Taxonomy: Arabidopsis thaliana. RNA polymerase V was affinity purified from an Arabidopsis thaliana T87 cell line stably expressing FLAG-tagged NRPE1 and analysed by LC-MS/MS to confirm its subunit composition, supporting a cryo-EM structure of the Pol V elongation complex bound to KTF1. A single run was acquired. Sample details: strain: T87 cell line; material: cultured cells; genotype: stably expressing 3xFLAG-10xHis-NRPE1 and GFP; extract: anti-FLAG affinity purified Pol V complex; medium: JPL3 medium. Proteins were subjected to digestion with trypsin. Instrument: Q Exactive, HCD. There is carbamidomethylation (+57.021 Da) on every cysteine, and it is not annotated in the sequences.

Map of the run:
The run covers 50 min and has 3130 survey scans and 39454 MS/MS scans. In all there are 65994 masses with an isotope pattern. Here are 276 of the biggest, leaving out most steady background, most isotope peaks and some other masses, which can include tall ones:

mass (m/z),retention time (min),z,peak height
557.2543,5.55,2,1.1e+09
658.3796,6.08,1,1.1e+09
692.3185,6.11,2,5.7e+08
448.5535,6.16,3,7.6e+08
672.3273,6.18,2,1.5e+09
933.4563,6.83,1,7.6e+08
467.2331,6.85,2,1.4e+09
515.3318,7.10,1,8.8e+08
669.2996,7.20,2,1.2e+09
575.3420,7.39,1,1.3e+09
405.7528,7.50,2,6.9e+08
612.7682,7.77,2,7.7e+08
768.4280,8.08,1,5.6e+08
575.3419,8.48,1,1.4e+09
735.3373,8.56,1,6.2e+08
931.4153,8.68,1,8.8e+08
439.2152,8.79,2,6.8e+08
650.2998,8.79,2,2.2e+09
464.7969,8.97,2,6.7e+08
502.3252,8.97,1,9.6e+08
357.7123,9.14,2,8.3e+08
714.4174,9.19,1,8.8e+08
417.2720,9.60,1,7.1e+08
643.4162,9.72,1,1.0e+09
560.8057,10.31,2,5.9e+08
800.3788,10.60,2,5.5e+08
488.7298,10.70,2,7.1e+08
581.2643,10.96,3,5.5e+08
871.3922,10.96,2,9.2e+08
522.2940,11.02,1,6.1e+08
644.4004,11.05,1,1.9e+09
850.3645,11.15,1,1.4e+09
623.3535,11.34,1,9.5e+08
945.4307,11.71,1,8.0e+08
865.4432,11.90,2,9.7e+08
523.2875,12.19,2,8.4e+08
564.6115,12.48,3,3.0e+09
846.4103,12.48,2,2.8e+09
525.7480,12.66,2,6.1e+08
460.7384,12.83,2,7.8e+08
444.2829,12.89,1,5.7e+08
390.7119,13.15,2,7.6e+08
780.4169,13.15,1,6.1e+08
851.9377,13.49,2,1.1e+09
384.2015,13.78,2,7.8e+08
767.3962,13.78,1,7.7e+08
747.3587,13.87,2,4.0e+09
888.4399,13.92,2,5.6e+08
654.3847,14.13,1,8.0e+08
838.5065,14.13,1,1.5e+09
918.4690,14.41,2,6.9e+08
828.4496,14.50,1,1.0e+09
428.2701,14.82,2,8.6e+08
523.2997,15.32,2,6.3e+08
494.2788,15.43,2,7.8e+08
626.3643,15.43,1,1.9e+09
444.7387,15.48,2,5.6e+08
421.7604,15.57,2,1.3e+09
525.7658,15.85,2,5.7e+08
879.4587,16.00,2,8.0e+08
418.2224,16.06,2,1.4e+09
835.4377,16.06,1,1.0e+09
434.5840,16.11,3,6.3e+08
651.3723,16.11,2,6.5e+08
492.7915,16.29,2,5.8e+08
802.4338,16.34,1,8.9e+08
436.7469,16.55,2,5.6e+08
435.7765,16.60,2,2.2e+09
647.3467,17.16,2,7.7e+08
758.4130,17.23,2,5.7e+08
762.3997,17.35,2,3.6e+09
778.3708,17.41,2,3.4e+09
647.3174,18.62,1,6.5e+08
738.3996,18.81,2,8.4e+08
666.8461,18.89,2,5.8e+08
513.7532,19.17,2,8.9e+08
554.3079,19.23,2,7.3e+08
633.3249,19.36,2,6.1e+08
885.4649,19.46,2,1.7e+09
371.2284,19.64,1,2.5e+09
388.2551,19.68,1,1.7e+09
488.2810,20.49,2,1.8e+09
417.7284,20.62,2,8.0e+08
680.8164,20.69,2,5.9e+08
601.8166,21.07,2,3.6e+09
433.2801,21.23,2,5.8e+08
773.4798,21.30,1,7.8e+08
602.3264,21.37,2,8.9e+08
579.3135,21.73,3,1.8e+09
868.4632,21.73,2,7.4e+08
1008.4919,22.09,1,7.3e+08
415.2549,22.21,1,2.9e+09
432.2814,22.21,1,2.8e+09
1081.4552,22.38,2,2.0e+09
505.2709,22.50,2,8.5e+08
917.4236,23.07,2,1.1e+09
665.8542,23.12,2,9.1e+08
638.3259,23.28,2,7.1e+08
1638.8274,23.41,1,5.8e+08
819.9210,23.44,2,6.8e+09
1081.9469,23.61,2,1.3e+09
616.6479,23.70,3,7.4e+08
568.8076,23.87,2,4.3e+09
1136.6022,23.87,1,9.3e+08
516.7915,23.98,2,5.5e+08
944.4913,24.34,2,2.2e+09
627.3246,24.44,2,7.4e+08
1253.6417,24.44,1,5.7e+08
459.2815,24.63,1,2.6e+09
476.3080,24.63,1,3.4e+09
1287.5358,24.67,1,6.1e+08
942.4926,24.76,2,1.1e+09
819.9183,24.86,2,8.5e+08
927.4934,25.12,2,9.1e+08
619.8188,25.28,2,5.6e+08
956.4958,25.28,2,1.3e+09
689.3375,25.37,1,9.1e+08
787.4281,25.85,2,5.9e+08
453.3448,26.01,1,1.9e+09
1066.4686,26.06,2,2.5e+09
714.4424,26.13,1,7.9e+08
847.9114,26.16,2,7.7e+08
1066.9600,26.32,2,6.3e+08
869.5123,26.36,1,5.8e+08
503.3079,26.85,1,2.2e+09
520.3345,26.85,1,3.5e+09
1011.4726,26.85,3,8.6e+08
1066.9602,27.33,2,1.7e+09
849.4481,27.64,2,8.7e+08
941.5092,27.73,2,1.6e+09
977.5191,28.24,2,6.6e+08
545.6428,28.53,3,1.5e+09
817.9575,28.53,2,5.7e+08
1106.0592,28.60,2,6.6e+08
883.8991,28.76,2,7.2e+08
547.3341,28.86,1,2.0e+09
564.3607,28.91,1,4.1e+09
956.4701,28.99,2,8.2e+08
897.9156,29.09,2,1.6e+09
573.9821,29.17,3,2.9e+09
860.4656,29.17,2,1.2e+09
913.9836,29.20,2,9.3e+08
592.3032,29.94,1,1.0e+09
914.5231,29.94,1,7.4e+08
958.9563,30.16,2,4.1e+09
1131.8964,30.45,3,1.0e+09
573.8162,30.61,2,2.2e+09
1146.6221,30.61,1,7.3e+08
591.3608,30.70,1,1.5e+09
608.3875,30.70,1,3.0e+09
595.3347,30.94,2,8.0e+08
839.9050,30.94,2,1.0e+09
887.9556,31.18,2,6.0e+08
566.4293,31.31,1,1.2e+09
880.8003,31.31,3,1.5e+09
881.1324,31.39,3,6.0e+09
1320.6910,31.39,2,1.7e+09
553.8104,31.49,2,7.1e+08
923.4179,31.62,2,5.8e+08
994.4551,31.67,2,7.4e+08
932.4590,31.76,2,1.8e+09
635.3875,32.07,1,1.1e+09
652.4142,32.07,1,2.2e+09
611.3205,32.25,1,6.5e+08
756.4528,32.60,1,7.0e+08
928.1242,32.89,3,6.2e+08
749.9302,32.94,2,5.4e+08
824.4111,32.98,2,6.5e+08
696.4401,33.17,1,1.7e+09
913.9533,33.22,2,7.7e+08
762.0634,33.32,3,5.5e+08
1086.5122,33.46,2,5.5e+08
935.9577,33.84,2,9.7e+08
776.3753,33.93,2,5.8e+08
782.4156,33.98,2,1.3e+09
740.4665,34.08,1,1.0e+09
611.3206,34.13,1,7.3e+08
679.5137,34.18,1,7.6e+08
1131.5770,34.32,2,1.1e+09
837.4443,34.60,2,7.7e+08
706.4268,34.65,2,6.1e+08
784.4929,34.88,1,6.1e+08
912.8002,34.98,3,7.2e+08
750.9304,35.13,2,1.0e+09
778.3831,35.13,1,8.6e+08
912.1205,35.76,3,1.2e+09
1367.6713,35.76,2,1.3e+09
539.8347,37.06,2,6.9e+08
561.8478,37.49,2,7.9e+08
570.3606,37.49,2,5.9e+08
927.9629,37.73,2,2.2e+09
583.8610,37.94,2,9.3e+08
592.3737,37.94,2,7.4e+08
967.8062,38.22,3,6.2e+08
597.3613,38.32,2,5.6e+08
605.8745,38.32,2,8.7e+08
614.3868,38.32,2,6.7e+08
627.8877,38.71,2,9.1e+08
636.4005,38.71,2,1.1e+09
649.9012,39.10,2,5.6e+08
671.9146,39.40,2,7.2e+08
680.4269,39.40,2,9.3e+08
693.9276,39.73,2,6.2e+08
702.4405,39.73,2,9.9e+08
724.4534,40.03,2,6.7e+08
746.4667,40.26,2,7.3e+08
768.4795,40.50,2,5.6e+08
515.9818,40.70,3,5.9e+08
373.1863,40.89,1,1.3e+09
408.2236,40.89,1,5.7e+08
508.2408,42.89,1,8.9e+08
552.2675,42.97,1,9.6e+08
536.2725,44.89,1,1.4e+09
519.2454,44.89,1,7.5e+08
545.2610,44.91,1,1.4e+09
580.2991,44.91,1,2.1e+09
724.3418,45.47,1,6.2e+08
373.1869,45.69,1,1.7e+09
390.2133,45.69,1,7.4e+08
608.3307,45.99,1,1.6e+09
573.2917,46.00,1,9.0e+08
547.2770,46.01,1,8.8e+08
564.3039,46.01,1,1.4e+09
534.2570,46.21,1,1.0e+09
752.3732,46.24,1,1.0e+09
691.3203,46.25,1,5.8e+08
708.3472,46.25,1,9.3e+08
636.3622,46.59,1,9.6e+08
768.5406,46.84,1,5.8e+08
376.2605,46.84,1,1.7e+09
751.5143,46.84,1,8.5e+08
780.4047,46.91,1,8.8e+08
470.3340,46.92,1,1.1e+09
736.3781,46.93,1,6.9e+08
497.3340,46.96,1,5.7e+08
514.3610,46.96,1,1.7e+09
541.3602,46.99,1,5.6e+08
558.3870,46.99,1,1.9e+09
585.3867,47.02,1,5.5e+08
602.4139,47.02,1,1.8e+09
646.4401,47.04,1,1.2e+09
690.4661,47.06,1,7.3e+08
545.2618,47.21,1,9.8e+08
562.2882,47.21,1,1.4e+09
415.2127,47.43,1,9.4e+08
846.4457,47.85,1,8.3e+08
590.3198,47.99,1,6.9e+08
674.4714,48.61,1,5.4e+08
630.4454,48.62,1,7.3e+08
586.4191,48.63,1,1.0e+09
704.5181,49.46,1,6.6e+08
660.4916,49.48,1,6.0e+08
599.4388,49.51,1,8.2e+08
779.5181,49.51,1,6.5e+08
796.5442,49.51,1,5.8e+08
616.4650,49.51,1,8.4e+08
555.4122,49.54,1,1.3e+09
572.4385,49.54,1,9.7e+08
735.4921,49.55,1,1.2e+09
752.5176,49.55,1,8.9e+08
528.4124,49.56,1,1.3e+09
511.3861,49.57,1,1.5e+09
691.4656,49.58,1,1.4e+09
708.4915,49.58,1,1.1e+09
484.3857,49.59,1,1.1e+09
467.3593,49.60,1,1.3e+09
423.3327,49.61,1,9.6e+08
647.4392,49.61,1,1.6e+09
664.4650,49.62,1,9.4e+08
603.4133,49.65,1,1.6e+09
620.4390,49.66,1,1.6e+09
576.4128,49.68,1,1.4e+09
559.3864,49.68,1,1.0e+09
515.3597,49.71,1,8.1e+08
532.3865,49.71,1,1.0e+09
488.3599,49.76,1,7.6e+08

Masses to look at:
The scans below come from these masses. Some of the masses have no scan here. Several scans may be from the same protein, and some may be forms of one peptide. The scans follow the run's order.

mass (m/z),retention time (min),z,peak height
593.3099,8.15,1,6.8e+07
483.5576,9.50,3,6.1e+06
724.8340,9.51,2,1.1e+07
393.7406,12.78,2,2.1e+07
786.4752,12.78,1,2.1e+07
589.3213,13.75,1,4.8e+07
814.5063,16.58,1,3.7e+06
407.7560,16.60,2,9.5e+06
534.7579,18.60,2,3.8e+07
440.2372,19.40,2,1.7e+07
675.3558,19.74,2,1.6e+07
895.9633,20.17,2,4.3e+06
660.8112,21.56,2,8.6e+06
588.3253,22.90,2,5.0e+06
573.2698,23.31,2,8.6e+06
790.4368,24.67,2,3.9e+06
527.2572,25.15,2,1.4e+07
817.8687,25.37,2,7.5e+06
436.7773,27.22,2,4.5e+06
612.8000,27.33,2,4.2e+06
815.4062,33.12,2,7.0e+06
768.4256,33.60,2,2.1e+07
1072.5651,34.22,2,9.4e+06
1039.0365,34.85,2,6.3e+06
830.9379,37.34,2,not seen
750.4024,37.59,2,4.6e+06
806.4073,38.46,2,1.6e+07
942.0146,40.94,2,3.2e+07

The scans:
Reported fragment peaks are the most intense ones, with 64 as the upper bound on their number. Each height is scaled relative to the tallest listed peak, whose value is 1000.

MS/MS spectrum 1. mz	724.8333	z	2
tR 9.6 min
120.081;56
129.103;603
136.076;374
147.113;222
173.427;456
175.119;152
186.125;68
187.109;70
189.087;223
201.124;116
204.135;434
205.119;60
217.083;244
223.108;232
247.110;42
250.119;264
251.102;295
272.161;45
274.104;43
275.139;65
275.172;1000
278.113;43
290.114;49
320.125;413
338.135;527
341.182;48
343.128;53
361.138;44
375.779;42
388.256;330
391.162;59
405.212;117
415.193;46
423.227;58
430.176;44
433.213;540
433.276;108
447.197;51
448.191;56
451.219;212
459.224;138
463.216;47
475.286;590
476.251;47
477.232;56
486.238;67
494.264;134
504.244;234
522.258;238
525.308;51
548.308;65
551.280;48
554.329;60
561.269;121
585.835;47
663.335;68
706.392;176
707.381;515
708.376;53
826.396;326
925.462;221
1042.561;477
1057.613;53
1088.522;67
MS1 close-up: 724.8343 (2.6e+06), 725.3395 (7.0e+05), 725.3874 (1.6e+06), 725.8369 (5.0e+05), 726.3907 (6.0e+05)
Peak assignments:
* 129.103 = y1-H2O+
* 136.076 = Imm-Y
* 147.113 = y1+
* 189.087 = a2+
* 217.083 = b2+
* 274.104 = b3+
* 343.128 = b4-H2O+
* 361.138 = b4+
* 433.276 = y4+
* 548.308 = y5+
* 663.335 = y6+
* 826.396 = y7+
* 925.462 = y8+
* 1088.522 = y9+
Proposed peptide: SEGSYVYDDTGKK [95%]; alternatively SEGSYVYDDTKGK [5%]

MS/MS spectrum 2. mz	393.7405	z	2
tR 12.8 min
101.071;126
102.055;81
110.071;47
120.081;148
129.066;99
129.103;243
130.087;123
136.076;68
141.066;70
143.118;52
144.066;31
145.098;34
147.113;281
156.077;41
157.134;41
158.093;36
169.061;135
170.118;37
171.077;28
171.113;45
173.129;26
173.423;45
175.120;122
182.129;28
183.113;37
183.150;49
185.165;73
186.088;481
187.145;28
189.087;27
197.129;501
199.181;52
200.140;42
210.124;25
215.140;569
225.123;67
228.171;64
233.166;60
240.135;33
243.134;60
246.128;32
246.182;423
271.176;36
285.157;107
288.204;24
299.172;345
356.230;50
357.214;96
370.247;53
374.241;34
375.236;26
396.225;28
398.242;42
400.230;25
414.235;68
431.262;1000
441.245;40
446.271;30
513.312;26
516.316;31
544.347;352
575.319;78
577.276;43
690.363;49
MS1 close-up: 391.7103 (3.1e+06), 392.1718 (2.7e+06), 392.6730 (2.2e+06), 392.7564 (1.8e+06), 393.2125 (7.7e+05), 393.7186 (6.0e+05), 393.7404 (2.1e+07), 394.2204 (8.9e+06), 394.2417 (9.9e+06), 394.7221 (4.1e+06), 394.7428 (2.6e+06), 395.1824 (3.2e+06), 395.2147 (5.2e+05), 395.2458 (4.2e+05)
Peak assignments:
* 101.071 = Imm-Q
* 102.055 = a1+
* 129.103 = y1-H2O+
* 130.087 = y1-NH3+
* 143.118 = internal-IG-CO
* 147.113 = y1+
* 158.093 = internal-GQ-CO
* 171.113 = internal-IG
* 186.088 = internal-GQ
* 215.140 = a2+
* 225.123 = b2-H2O+
* 228.171 = y2-H2O+
* 243.134 = b2+
* 246.182 = y2+
* 285.157 = internal-GQV
* 299.172 = internal-IGQ
* 356.230 = y3-H2O+
* 357.214 = y3-NH3+
* 374.241 = y3+
* 398.242 = internal-IGQV
* 414.235 = y4-NH3+
* 431.262 = y4+
* 544.347 = y5+
Proposed peptide: ELIGQVK [98%]

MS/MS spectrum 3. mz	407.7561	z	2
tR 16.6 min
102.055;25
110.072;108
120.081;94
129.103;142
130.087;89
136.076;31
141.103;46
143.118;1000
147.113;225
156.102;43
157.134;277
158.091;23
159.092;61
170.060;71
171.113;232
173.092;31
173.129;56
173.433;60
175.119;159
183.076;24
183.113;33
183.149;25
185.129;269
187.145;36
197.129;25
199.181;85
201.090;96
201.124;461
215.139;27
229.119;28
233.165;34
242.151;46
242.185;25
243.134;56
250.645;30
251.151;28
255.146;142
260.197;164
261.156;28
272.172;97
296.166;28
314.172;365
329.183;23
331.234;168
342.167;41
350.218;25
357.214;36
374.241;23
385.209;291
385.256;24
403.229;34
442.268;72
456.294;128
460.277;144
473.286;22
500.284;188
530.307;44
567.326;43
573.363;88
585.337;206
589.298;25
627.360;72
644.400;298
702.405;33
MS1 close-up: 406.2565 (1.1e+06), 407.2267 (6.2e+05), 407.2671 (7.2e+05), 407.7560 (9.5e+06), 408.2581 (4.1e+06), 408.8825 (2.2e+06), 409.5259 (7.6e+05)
Peak assignments:
* 102.055 = Imm-E
* 129.103 = y1-H2O+
* 130.087 = y1-NH3+
* 143.118 = a2+
* 147.113 = y1+
* 171.113 = b2+
* 242.151 = b3+
* 242.185 = y2-H2O+
* 260.197 = y2+
* 314.172 = internal-AIE
* 331.234 = y3+
* 385.209 = internal-AIEA
* 442.268 = y4-H2O+
* 460.277 = y4+
* 573.363 = y5+
* 644.400 = y6+
Proposed peptide: AVAIEALK [99%]

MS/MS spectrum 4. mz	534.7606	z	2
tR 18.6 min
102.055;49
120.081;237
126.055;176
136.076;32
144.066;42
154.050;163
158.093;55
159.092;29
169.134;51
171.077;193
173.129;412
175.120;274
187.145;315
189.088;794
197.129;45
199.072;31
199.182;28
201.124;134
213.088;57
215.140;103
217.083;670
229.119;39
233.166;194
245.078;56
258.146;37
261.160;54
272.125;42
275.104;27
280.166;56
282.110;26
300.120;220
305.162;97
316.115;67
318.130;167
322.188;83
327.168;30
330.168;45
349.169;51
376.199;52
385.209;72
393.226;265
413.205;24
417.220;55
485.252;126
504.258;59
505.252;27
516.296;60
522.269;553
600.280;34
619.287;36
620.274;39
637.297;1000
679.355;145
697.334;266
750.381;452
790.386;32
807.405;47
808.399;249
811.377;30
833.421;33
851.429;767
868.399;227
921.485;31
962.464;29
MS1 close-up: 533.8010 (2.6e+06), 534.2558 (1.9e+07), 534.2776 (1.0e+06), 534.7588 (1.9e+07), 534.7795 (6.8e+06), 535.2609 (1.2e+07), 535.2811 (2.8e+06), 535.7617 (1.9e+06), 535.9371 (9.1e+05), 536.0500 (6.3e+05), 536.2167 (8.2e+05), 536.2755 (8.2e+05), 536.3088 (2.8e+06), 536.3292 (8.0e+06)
Peak assignments:
* 120.081 = Imm-F
* 136.076 = Imm-Y
* 158.093 = y1-NH3+
* 173.129 = a2+
* 175.120 = y1+
* 201.124 = b2+
* 258.146 = b3+
* 349.169 = y5++
* 485.252 = y3+
* 600.280 = y4+
* 697.334 = y5+
* 811.377 = y6+
* 868.399 = y7+
Proposed peptide: SLGNPDFYR [90%]; alternatively SLGNPDYFR [5%]
Looks chimeric with: SETLDEAFR (2+), giving b2+ 217.083, b3+ 318.130, y2+ 322.188, y3+ 393.226, y4+ 522.269, y5+ 637.297, y6+ 750.381, y7+ 851.429

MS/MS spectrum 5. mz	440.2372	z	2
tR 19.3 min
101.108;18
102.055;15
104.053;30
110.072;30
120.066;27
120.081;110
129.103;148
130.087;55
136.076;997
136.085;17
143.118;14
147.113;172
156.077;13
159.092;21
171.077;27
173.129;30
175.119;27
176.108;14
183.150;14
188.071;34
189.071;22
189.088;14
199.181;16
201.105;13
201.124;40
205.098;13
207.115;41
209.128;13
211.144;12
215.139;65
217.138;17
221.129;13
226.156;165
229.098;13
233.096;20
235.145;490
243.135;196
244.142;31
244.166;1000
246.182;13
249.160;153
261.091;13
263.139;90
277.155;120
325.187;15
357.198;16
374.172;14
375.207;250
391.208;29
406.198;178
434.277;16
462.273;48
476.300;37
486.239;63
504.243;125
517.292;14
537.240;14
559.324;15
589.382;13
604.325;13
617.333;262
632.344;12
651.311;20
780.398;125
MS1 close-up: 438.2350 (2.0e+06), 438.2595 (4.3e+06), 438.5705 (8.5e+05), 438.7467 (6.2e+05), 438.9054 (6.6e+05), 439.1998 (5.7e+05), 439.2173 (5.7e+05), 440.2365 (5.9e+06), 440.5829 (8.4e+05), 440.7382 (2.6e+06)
Peak assignments:
* 101.108 = Imm-K
* 102.055 = Imm-E
* 104.053 = Imm-M
* 129.103 = y1-H2O+
* 130.087 = y1-NH3+
* 136.076 = Imm-Y
* 147.113 = y1+
* 215.139 = internal-IE-CO
* 226.156 = y2-H2O+
* 233.096 = internal-EM-CO
* 235.145 = a2+
* 243.135 = internal-IE
* 244.166 = y2+
* 249.160 = internal-YI-CO
* 261.091 = internal-EM
* 263.139 = b2+
* 277.155 = internal-YI
* 357.198 = y3-H2O+
* 375.207 = y3+
* 406.198 = internal-YIE
* 486.239 = y4-H2O+
* 537.240 = internal-YIEM
* 617.333 = y5+
* 780.398 = y6+
Proposed peptide: VYIEMPK [98%]

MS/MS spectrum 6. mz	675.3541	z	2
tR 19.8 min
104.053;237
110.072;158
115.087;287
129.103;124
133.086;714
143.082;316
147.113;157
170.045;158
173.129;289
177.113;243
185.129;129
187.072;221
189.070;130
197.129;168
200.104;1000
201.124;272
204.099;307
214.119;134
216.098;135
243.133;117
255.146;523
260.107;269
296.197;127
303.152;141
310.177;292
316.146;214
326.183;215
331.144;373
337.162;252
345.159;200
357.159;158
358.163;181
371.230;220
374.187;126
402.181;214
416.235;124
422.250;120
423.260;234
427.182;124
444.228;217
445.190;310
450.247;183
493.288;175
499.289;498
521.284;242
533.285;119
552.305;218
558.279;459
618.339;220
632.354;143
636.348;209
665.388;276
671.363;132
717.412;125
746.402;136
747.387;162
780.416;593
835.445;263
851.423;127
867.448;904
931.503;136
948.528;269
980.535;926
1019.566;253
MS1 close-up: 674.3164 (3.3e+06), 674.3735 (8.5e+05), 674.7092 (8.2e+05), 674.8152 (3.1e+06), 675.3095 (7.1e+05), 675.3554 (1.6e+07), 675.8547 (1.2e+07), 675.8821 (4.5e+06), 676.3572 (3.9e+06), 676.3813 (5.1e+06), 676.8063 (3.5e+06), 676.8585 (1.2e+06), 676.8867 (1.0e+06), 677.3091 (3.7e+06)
Peak assignments:
* 104.053 = Imm-M
* 110.072 = Imm-H
* 115.087 = a2+
* 143.082 = b2+
* 187.072 = y2-NH3+
* 200.104 = b3+
* 204.099 = y2+
* 260.107 = internal-AGM
* 296.197 = internal-PVV
* 331.144 = b4+
* 337.162 = internal-AQH
* 374.187 = a5+
* 402.181 = b5+
* 450.247 = internal-LAQH
* 499.289 = y5+
* 636.348 = y6+
* 747.387 = y7-NH3+
* 835.445 = y8+
* 851.423 = b9+
* 931.503 = y9-NH3+
* 948.528 = y9+
* 1019.566 = y10+
Proposed peptide: AAGMALAQHPVVNA [99%]

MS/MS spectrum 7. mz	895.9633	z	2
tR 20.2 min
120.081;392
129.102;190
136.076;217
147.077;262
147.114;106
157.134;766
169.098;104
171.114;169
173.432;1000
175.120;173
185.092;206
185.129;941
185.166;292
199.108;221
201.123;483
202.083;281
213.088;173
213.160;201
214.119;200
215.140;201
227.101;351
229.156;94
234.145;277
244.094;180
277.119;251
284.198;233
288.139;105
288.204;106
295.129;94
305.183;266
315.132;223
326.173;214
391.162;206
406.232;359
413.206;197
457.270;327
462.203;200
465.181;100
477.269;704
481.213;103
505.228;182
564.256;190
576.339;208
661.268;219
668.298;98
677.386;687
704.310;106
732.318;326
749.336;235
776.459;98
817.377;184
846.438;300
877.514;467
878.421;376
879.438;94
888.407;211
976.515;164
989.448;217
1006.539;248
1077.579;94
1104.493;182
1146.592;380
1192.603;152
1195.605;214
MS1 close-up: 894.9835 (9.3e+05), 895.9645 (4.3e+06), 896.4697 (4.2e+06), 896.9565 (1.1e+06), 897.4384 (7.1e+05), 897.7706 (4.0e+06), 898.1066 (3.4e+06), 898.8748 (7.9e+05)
Peak assignments:
* 129.102 = y1-H2O+
* 147.114 = y1+
* 157.134 = a2+
* 185.129 = b2+
* 234.145 = y2+
* 284.198 = b3+
* 305.183 = y3+
* 406.232 = y4+
* 477.269 = y5+
* 576.339 = y6+
* 677.386 = y7+
* 776.459 = y8+
* 877.514 = y9+
* 1006.539 = y10+
* 1077.579 = y11+
* 1192.603 = y12+
Proposed peptide: ALVNSNDAETVTVATASK [99%]

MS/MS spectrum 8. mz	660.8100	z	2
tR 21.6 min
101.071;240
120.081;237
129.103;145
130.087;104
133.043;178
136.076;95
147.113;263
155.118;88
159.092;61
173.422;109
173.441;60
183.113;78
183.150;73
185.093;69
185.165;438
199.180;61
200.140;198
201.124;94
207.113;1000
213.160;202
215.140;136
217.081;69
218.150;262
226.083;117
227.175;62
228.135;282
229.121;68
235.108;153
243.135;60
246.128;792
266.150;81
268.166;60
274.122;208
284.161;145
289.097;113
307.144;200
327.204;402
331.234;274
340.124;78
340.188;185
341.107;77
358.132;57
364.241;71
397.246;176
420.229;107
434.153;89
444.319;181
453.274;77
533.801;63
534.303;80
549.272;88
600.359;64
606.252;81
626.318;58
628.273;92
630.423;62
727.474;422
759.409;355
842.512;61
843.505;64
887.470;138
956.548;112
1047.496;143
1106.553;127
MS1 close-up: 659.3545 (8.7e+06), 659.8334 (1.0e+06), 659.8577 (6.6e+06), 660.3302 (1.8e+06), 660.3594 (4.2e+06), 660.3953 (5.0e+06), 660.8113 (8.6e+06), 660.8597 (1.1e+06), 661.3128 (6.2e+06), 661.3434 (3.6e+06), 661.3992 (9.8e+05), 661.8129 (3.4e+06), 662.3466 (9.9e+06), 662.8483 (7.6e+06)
Peak assignments:
* 129.103 = y1-H2O+
* 130.087 = y1-NH3+
* 133.043 = a1+
* 147.113 = y1+
* 246.128 = a2+
* 274.122 = b2+
* 289.097 = internal-CGA
* 307.144 = y2+
* 340.188 = internal-PLE
* 420.229 = y3+
* 434.153 = b3+
* 453.274 = internal-PLEI
* 549.272 = y4+
* 759.409 = y6+
* 887.470 = y8+
* 1047.496 = y9+
Proposed peptide: CLCGAPLEICK [99%]

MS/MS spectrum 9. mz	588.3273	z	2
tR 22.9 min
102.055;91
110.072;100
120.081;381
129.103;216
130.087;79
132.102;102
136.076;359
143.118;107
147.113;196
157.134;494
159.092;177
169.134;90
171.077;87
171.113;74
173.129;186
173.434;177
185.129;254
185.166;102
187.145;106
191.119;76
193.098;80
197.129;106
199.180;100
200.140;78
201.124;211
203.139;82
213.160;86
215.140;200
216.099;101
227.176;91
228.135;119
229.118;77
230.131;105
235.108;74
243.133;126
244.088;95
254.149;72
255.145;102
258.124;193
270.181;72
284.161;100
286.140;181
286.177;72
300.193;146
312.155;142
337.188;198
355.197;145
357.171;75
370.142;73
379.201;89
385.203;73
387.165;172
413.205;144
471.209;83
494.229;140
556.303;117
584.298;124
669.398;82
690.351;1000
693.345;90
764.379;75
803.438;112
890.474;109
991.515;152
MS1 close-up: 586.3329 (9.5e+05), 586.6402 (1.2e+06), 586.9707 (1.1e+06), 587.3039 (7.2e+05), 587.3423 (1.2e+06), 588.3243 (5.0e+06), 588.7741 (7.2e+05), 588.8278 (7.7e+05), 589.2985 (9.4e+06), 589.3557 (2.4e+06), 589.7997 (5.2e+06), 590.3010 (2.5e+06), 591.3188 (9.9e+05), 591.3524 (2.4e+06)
Peak assignments:
* 129.103 = y1-H2O+
* 130.087 = y1-NH3+
* 147.113 = y1+
* 157.134 = a2+
* 185.129 = b2+
* 286.177 = b3+
* 312.155 = internal-PVD
* 355.197 = b4-H2O+
* 379.201 = y3+
* 413.205 = internal-PVDT
* 494.229 = y4+
* 690.351 = y6+
* 803.438 = y7+
* 890.474 = y8+
* 991.515 = y9+
Proposed peptide: ALTSIPVDTMK [90%]

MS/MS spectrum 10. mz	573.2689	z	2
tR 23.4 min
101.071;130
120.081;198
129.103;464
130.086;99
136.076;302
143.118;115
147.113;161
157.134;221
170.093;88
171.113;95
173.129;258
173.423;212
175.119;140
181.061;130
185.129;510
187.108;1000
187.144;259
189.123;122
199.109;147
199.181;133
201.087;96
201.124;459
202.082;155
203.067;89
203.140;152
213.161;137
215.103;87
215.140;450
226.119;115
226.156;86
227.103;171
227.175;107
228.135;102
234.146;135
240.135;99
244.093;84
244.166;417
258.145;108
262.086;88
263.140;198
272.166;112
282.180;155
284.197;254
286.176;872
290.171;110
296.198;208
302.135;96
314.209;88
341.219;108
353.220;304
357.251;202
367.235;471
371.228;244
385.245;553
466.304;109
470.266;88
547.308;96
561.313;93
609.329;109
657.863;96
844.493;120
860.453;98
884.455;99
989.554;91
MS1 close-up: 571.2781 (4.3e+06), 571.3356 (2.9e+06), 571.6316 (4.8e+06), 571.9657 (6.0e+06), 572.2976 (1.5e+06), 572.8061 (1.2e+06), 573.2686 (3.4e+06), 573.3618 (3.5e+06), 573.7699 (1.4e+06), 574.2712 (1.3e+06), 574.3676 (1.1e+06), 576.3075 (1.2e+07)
Peak assignments:
* 101.071 = Imm-Q
* 120.081 = Imm-F
* 129.103 = y1-H2O+
* 130.086 = y1-NH3+
* 147.113 = y1+
* 234.146 = y2+
* 262.086 = b2+
* 609.329 = y5+
* 884.455 = y7+
Proposed peptide: NM[Oxidation]FQFDISK [45%]; alternatively NM[Oxidation]FQFDLSK [45%]

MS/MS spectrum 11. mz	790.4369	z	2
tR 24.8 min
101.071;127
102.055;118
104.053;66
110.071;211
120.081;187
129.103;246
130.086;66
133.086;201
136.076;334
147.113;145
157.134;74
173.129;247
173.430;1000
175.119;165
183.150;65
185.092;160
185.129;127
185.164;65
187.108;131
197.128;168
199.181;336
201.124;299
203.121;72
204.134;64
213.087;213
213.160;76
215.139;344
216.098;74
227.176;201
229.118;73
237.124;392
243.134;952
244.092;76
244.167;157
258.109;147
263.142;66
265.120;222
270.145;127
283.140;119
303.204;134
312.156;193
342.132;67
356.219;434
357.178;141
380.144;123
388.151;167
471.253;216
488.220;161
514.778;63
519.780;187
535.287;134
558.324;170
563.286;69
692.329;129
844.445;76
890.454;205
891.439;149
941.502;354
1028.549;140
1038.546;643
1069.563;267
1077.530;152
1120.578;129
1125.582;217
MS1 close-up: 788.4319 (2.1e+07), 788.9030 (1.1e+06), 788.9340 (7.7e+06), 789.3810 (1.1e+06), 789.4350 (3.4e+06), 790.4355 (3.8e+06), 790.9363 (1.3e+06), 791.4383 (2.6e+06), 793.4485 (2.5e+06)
Peak assignments:
* 102.055 = Imm-E
* 129.103 = y1-H2O+
* 130.086 = y1-NH3+
* 147.113 = y1+
* 215.139 = a2+
* 243.134 = b2+
* 356.219 = b3+
* 471.253 = y9++
* 519.780 = y10++
* 563.286 = y11++
* 844.445 = y8+
* 941.502 = y9+
* 1038.546 = y10+
* 1125.582 = y11+
Proposed peptide: IELVSPPPAEAEVTK [99%]

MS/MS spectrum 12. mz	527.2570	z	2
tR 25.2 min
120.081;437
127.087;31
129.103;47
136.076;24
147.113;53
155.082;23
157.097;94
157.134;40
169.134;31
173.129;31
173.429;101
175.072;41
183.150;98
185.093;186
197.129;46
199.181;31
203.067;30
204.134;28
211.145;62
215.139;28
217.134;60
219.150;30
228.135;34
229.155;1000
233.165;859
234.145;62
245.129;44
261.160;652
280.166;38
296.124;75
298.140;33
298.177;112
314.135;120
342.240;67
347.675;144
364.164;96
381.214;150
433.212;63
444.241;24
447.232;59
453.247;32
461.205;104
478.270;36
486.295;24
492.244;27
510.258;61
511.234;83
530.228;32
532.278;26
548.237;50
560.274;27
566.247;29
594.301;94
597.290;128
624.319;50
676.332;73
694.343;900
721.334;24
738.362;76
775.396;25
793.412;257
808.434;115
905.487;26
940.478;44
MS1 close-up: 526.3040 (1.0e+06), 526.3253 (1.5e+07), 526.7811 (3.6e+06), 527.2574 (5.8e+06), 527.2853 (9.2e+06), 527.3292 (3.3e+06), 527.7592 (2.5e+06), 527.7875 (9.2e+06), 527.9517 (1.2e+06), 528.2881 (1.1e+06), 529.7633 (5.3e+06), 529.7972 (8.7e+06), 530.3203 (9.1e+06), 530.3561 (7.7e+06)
Peak assignments:
* 120.081 = Imm-F
* 129.103 = y1-H2O+
* 147.113 = y1+
* 175.072 = a2+
* 203.067 = b2+
* 204.134 = y2+
* 298.140 = b3-H2O+
* 364.164 = y3+
* 511.234 = y4+
* 624.319 = y5+
* 721.334 = y6-NH3+
* 738.362 = y6+
Proposed peptide: DSLNLFCGK [90%]

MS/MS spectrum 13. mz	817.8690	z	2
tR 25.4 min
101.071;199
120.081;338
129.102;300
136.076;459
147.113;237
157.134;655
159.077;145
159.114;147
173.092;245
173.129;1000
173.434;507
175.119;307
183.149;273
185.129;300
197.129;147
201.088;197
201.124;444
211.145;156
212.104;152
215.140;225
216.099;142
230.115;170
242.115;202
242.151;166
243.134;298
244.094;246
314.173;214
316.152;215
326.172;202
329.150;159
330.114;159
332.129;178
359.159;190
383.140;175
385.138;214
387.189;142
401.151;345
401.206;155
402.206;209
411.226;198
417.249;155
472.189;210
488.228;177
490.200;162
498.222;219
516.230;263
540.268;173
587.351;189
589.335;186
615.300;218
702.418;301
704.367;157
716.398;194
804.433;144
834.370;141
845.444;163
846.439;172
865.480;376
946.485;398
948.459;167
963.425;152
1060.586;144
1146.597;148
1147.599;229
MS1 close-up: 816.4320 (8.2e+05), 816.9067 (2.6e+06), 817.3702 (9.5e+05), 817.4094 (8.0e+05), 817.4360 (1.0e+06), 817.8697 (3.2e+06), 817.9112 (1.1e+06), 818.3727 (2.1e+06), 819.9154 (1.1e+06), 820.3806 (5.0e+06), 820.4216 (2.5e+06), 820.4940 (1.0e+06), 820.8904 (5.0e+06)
Peak assignments:
* 129.102 = y1-H2O+
* 136.076 = Imm-Y
* 147.113 = y1+
* 157.134 = a2+
* 185.129 = b2+
* 314.173 = b3+
* 411.226 = y3+
* 540.268 = y4+
* 834.370 = y6+
* 963.425 = y7+
Proposed peptide: AIEASAEEYMETYK [99%]

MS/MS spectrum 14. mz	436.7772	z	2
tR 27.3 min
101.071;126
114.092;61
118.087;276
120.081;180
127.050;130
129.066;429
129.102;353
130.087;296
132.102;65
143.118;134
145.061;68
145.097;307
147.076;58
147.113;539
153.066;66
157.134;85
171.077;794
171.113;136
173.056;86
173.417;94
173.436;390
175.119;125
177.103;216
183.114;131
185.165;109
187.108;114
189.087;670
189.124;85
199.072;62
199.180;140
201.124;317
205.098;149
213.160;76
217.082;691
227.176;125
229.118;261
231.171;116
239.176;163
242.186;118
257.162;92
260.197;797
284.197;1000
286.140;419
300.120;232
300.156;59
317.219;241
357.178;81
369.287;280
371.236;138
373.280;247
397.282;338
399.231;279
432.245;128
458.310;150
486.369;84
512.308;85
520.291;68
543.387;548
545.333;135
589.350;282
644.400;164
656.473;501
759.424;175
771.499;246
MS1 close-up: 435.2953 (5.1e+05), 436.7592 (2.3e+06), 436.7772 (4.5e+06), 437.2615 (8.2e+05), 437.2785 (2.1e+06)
Peak assignments:
* 129.102 = y1-H2O+
* 130.087 = y1-NH3+
* 147.113 = y1+
* 189.087 = a2+
* 199.072 = b2-H2O+
* 217.082 = b2+
* 242.186 = y2-H2O+
* 260.197 = y2+
* 284.197 = internal-LGL
* 286.140 = internal-DLG
* 373.280 = y3+
* 397.282 = internal-LGLI
* 486.369 = y4+
* 543.387 = y5+
* 656.473 = y6+
* 771.499 = y7+
Proposed peptide: TDLGLILK [99%]

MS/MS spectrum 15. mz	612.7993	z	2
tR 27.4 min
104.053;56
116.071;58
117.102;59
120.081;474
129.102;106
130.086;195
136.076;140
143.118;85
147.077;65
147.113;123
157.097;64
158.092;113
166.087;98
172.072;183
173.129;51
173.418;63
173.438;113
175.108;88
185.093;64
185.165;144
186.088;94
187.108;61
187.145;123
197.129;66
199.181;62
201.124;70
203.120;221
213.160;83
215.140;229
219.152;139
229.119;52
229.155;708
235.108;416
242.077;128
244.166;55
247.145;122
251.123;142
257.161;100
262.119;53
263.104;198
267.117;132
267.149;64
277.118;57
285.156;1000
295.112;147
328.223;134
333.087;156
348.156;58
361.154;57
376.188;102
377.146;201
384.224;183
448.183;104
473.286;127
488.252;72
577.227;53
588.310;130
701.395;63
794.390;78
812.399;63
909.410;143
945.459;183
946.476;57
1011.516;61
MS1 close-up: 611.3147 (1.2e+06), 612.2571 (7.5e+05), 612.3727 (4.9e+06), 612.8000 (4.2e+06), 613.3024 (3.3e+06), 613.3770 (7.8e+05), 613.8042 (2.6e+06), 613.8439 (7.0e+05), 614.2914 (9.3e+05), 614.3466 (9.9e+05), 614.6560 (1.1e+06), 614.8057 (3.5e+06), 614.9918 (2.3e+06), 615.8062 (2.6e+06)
Peak assignments:
* 120.081 = Imm-F
* 129.102 = y1-H2O+
* 130.086 = y1-NH3+
* 147.113 = y1+
* 175.108 = a2+
* 185.093 = b2-H2O+
* 794.390 = y6+
* 909.410 = y7+
Proposed peptide: TTIDAENFWK [90%]

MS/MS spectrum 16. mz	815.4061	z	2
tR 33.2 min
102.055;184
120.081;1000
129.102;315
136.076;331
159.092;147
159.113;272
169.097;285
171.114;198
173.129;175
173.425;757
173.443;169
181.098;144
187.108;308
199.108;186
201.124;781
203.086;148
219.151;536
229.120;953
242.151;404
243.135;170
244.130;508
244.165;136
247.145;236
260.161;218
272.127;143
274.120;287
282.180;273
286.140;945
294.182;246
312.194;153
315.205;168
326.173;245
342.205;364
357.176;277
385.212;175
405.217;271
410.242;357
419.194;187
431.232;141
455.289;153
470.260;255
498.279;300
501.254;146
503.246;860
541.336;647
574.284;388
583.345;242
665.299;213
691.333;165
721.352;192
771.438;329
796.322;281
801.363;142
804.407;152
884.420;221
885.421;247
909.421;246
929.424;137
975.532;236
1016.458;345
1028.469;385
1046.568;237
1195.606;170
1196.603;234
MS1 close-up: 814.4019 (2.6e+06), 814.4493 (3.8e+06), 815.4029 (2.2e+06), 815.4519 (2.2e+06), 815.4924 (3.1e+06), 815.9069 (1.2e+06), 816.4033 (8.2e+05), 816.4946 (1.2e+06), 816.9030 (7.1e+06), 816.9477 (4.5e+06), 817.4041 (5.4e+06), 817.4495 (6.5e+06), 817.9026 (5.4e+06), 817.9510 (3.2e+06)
Peak assignments:
* 120.081 = Imm-F
* 129.102 = y1-H2O+
* 159.113 = a2+
* 169.097 = b2-H2O+
* 187.108 = b2+
* 244.130 = b3+
* 294.182 = y2+
* 498.279 = y4+
* 801.363 = y7+
* 929.424 = y9+
* 1016.458 = y10+
Proposed peptide: SVGVSAISGAGMDGFFK [90%]

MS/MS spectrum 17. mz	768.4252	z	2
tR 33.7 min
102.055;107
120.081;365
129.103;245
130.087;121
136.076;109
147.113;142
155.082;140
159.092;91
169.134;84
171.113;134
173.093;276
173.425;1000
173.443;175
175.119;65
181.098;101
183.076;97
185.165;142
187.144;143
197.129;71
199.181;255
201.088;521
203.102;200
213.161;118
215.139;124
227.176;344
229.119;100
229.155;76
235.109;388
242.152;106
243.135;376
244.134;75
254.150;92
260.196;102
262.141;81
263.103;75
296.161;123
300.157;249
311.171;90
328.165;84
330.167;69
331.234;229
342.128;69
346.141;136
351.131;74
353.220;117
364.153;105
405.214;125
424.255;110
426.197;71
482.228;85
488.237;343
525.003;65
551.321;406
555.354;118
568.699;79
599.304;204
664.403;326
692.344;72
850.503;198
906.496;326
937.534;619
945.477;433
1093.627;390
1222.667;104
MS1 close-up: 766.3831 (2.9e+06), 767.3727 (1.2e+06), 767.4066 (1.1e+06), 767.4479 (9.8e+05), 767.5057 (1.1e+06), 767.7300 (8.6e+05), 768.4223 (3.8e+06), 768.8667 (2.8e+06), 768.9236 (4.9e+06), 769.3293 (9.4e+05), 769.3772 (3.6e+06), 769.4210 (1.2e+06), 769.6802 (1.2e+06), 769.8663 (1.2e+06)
Peak assignments:
* 102.055 = a1+
* 129.103 = y1-H2O+
* 130.087 = y1-NH3+
* 136.076 = Imm-Y
* 147.113 = y1+
* 173.093 = a2+
* 183.076 = b2-H2O+
* 201.088 = b2+
* 260.196 = y2+
* 296.161 = b3-H2O+
* 300.157 = internal-LEG
* 331.234 = y3+
* 405.214 = internal-IGYA
* 482.228 = b5-H2O+
* 551.321 = y5+
* 599.304 = b6+
* 664.403 = y6+
* 850.503 = y8+
* 937.534 = y9+
* 1093.627 = y11+
* 1222.667 = y12+
Proposed peptide: EALEGVSSVIGYAIK [99%]

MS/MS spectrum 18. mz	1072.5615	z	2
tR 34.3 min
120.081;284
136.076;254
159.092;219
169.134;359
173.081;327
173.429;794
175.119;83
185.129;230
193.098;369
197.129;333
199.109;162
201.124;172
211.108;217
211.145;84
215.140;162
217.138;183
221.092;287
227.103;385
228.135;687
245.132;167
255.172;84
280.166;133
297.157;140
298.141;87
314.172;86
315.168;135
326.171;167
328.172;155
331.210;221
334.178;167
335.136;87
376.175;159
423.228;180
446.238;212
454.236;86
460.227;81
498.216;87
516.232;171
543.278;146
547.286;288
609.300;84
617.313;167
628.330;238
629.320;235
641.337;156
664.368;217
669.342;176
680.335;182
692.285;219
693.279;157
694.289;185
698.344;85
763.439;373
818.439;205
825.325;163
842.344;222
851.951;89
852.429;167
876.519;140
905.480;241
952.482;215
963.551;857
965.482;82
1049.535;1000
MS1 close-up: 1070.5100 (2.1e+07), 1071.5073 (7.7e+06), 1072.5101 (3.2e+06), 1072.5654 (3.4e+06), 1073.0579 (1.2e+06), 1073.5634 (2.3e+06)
Peak assignments:
* 120.081 = Imm-F
* 136.076 = Imm-Y
* 185.129 = b2+
* 314.172 = b3+
* 423.228 = y3+
* 641.337 = b6+
* 680.335 = b7-H2O+
* 952.482 = y8+
* 1049.535 = y9+
Proposed peptide: IAEPVMGAGGVIPPPATYFEK [70%]; alternatively another sequence or form [30%]

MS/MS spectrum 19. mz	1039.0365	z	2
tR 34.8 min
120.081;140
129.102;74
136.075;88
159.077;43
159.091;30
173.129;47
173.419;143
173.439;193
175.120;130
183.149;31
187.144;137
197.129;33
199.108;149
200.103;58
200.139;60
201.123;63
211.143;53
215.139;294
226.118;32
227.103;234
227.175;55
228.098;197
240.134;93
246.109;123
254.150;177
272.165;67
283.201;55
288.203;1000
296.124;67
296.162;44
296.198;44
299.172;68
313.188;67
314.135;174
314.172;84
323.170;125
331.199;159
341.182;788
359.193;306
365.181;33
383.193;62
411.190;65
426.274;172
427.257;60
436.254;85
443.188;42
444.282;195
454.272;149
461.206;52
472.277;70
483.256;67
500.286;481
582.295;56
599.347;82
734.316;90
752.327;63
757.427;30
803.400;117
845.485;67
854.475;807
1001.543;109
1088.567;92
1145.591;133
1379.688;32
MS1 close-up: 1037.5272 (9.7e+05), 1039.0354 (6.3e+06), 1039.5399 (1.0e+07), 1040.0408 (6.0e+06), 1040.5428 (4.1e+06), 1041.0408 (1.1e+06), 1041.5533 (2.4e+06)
Peak assignments:
* 120.081 = Imm-F
* 159.077 = internal-TG
* 173.129 = internal-SI-CO
* 175.120 = y1+
* 183.149 = internal-IP-CO
* 187.144 = a2+
* 197.129 = b2-H2O+
* 199.108 = internal-PE-CO
* 201.123 = internal-SI
* 211.143 = internal-IP
* 215.139 = b2+
* 227.103 = internal-PE
* 228.098 = internal-TGS-H2O
* 246.109 = internal-TGS
* 254.150 = b3-H2O+
* 272.165 = b3+
* 288.203 = y2+
* 296.124 = internal-PES-H2O
* 314.135 = internal-PES
* 331.199 = a4+
* 341.182 = b4-H2O+
* 359.193 = b4+
* 444.282 = a5+
* 454.272 = b5-H2O+
* 461.206 = internal-PESF
* 472.277 = b5+
* 483.256 = y4-NH3+
* 500.286 = y4+
* 599.347 = y5+
* 757.427 = y7+
* 803.400 = y15++
* 854.475 = y8+
* 1001.543 = y9+
* 1088.567 = y10+
* 1145.591 = y11+
* 1379.688 = y13+
Proposed peptide: LTGSIPESFGSFPGTVPDLR [99%]

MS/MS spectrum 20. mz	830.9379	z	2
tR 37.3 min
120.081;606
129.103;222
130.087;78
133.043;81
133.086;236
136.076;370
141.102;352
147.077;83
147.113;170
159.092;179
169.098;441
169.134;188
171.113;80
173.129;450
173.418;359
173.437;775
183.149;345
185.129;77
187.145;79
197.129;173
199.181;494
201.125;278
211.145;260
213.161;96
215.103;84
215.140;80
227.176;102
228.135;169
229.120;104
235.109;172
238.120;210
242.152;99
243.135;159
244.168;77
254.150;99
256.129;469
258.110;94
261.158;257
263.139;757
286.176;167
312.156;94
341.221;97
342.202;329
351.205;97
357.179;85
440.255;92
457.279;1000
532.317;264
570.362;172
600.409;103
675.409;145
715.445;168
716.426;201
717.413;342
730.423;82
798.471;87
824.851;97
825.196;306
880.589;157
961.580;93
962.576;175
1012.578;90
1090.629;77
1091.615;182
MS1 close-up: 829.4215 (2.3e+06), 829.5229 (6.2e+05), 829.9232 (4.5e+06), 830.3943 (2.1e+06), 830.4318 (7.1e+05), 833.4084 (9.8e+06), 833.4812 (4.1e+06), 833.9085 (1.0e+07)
Peak assignments:
* 120.081 = Imm-F
* 129.103 = y1-H2O+
* 130.087 = y1-NH3+
* 133.043 = Imm-C(cam)
* 147.113 = y1+
* 199.181 = a2+
* 227.176 = b2+
* 261.158 = y2+
* 342.202 = b3+
* 440.255 = y4-NH3+
* 457.279 = y4+
* 570.362 = y5+
* 798.471 = y7+
* 1012.578 = y9+
Proposed peptide: LIDFCDVLDIPVNK [99%]

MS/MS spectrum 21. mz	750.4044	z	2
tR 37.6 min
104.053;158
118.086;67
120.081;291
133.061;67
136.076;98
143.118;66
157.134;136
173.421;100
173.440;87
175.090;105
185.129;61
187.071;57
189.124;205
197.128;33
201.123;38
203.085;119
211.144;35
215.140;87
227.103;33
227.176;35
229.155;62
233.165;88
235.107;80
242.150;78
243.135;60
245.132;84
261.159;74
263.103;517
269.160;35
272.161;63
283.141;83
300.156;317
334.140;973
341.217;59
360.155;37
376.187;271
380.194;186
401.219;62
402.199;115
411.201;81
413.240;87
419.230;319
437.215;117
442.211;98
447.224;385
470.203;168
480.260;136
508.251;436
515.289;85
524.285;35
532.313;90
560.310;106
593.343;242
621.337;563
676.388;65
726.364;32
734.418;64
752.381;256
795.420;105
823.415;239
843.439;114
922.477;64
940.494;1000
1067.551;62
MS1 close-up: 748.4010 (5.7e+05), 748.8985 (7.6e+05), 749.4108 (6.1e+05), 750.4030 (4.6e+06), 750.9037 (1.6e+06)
Peak assignments:
* 104.053 = Imm-M
* 118.086 = y1+
* 120.081 = Imm-F
* 189.124 = y2+
* 235.107 = a2+
* 242.150 = internal-GAI
* 263.103 = b2+
* 283.141 = internal-PGQ
* 300.156 = internal-DAI
* 334.140 = b3+
* 380.194 = internal-PPGQ
* 411.201 = internal-PGQGA
* 413.240 = internal-DAIL
* 419.230 = a4+
* 437.215 = internal-PPGQG
* 447.224 = b4+
* 508.251 = internal-PPGQGA
* 524.285 = internal-PGQGAI
* 532.313 = a5+
* 560.310 = b5+
* 843.439 = y9+
* 940.494 = y10+
* 1067.551 = b11+
Proposed peptide: FDAILPPGQGAIMAV [99%]

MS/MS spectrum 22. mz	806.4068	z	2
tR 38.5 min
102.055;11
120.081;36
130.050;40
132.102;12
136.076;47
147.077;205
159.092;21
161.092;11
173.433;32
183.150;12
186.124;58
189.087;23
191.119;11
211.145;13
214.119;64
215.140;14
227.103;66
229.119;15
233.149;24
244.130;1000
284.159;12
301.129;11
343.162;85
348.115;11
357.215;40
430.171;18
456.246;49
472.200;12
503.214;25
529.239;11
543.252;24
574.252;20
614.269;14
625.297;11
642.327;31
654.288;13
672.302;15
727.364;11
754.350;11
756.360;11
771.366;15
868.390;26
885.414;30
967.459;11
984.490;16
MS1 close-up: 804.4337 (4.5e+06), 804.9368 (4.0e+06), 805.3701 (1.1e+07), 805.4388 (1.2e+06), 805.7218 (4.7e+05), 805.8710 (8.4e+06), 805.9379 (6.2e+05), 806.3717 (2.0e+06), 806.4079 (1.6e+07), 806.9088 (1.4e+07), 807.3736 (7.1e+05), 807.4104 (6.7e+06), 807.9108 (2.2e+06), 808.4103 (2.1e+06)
Peak assignments:
* 102.055 = Imm-E
* 130.050 = y1-NH3+
* 147.077 = y1+
* 159.092 = Imm-W
* 183.150 = internal-LP-CO
* 186.124 = a2+
* 211.145 = internal-LP
* 214.119 = b2+
* 227.103 = y2-NH3+
* 229.119 = internal-VE
* 244.130 = y2+
* 301.129 = internal-WN
* 343.162 = b3+
* 357.215 = y3+
* 430.171 = internal-WNE
* 456.246 = b4+
* 529.239 = internal-WNEV
* 625.297 = b5-NH3+
* 642.327 = b5+
* 868.390 = b7-NH3+
* 885.414 = b7+
* 967.459 = b8-NH3+
Proposed peptide: NVELWNEVEAALPQ [99%]

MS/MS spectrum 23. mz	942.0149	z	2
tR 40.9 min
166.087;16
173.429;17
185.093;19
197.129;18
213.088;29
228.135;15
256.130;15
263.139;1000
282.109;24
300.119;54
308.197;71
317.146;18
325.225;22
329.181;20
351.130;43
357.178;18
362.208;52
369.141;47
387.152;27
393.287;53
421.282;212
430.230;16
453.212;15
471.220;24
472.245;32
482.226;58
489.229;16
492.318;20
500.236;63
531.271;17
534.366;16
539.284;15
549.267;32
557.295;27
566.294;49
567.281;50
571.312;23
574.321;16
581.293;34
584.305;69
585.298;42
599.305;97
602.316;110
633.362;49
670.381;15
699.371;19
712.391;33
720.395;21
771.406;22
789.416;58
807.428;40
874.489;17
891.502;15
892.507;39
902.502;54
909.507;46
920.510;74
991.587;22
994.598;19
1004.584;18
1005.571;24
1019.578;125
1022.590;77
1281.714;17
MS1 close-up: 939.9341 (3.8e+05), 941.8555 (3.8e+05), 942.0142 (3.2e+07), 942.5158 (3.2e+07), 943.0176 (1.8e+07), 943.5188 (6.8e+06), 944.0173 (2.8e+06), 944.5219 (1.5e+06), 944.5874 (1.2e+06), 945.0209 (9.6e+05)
Peak assignments:
* 166.087 = y1+
* 185.093 = internal-PD-CO
* 197.129 = internal-VP
* 213.088 = internal-PD
* 228.135 = internal-NL
* 256.130 = b3-H2O+
* 263.139 = y2+
* 282.109 = internal-PDS-H2O
* 300.119 = internal-PDS
* 308.197 = internal-LPP
* 317.146 = internal-TTN
* 329.181 = internal-TNL
* 357.178 = b4-H2O+
* 362.208 = y3+
* 387.152 = internal-PDSS
* 421.282 = internal-LPPL
* 430.230 = internal-TTNL
* 471.220 = b5-H2O+
* 489.229 = b5+
* 500.236 = internal-PDSSI
* 574.321 = a6+
* 584.305 = b6-H2O+
* 599.305 = internal-PDSSIV
* 602.316 = b6+
* 633.362 = internal-PPLLPD
* 699.371 = b7+
* 891.502 = b9-H2O+
* 909.507 = b9+
* 994.598 = a10+
* 1004.584 = b10-H2O+
* 1005.571 = b10-NH3+
* 1022.590 = b10+
* 1281.714 = y12+
Proposed peptide: ATTTNLPPLLPDSSIVPF [90%]

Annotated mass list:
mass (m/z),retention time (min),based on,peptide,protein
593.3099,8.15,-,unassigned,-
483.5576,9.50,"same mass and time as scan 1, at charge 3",SEGSYVYDDTGKK,POP2
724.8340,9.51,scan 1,SEGSYVYDDTGKK,POP2
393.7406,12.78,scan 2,ELIGQVK,PPR336
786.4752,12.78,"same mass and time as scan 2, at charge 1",ELIGQVK,PPR336
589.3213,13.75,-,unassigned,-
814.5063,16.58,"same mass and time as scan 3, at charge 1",AVAIEALK,POP2
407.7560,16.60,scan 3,AVAIEALK,POP2
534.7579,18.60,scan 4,SLGNPDFYR,hypothetical protein (A0A7G2FBI7)
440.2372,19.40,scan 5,VYIEMPK,PPR336 (or a close relative)
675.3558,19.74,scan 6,AAGMALAQHPVVNA,LTA2
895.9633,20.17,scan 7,ALVNSNDAETVTVATASK,WDR12
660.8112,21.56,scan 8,CLCGAPLEICK,hypothetical protein (A0A7G2FBI7)
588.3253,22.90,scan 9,ALTSIPVDTMK,PDS5A
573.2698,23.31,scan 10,NM[Oxidation]FQFDISK (I or L uncertain),hypothetical protein (A0A7G2FBI7) (or a close relative)
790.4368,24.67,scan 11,IELVSPPPAEAEVTK,LYSA1
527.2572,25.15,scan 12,DSLNLFCGK,WDR12
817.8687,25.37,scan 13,AIEASAEEYMETYK,QQT2
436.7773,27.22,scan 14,TDLGLILK,At1g30720
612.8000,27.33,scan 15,TTIDAENFWK,At1g30720
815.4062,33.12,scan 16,SVGVSAISGAGMDGFFK,QQT2
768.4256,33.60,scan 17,EALEGVSSVIGYAIK,LYSA1
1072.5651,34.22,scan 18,IAEPVMGAGGVIPPPATYFEK (uncertain),"POP2, if the peptide is right"
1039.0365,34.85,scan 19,LTGSIPESFGSFPGTVPDLR,hypothetical protein (A0A7G2FBI7)
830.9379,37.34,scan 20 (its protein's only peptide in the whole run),LIDFCDVLDIPVNK,DEK1 (rests on one peptide)
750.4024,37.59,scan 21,FDAILPPGQGAIMAV,LTA2
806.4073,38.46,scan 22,NVELWNEVEAALPQ,PPR336
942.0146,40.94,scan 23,ATTTNLPPLLPDSSIVPF,LTA2

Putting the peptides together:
- Scans 1 and 3: 2 peptides of Gamma-aminobutyrate transaminase POP2, mitochondrial (POP2, Q94CE5). These scans cover residues 76-88 and 373-380 of its 504 residues. Scan 18 may belong here too.
- Scans 2, 5 and 22: 3 peptides of Small ribosomal subunit protein mS86 (rPPR1) (PPR336, Q8LE47). These scans cover residues 173-179, 383-389 and 395-408 of its 408 residues. 1 of the peptides could also come from a close relative.
- Scans 4, 8, 10 and 19: 4 peptides of hypothetical protein (AT9943_LOCUS18523, A0A7G2FBI7). These scans cover residues 181-200, 251-259, 322-332 and 582-590 of its 793 residues. 1 of the peptides could also come from a close relative.
- Scans 6, 21 and 23: 3 peptides of Dihydrolipoyllysine-residue acetyltransferase component 4 of pyruvate dehydrogenase complex, chloroplastic (LTA2, Q9SQI8). These scans cover residues 247-264, 316-329 and 410-424 of its 480 residues.
- Scans 7 and 12: 2 peptides of Ribosome biogenesis protein WDR12 homolog (WDR12, Q9LF27). These scans cover residues 157-174 and 305-313 of its 433 residues.
- Scans 11 and 17: 2 peptides of Diaminopimelate decarboxylase 1, chloroplastic (LYSA1, Q949X7). These scans cover residues 111-125 and 389-403 of its 484 residues.
- Scans 13 and 16: 2 peptides of GPN-loop GTPase QQT2 (QQT2, Q8W586). These scans cover residues 262-292 of its 379 residues.
- Scans 14 and 15: 2 peptides of Berberine bridge enzyme-like 10 (At1g30720, Q9SA87). These scans cover residues 384-391 and 509-518 of its 527 residues.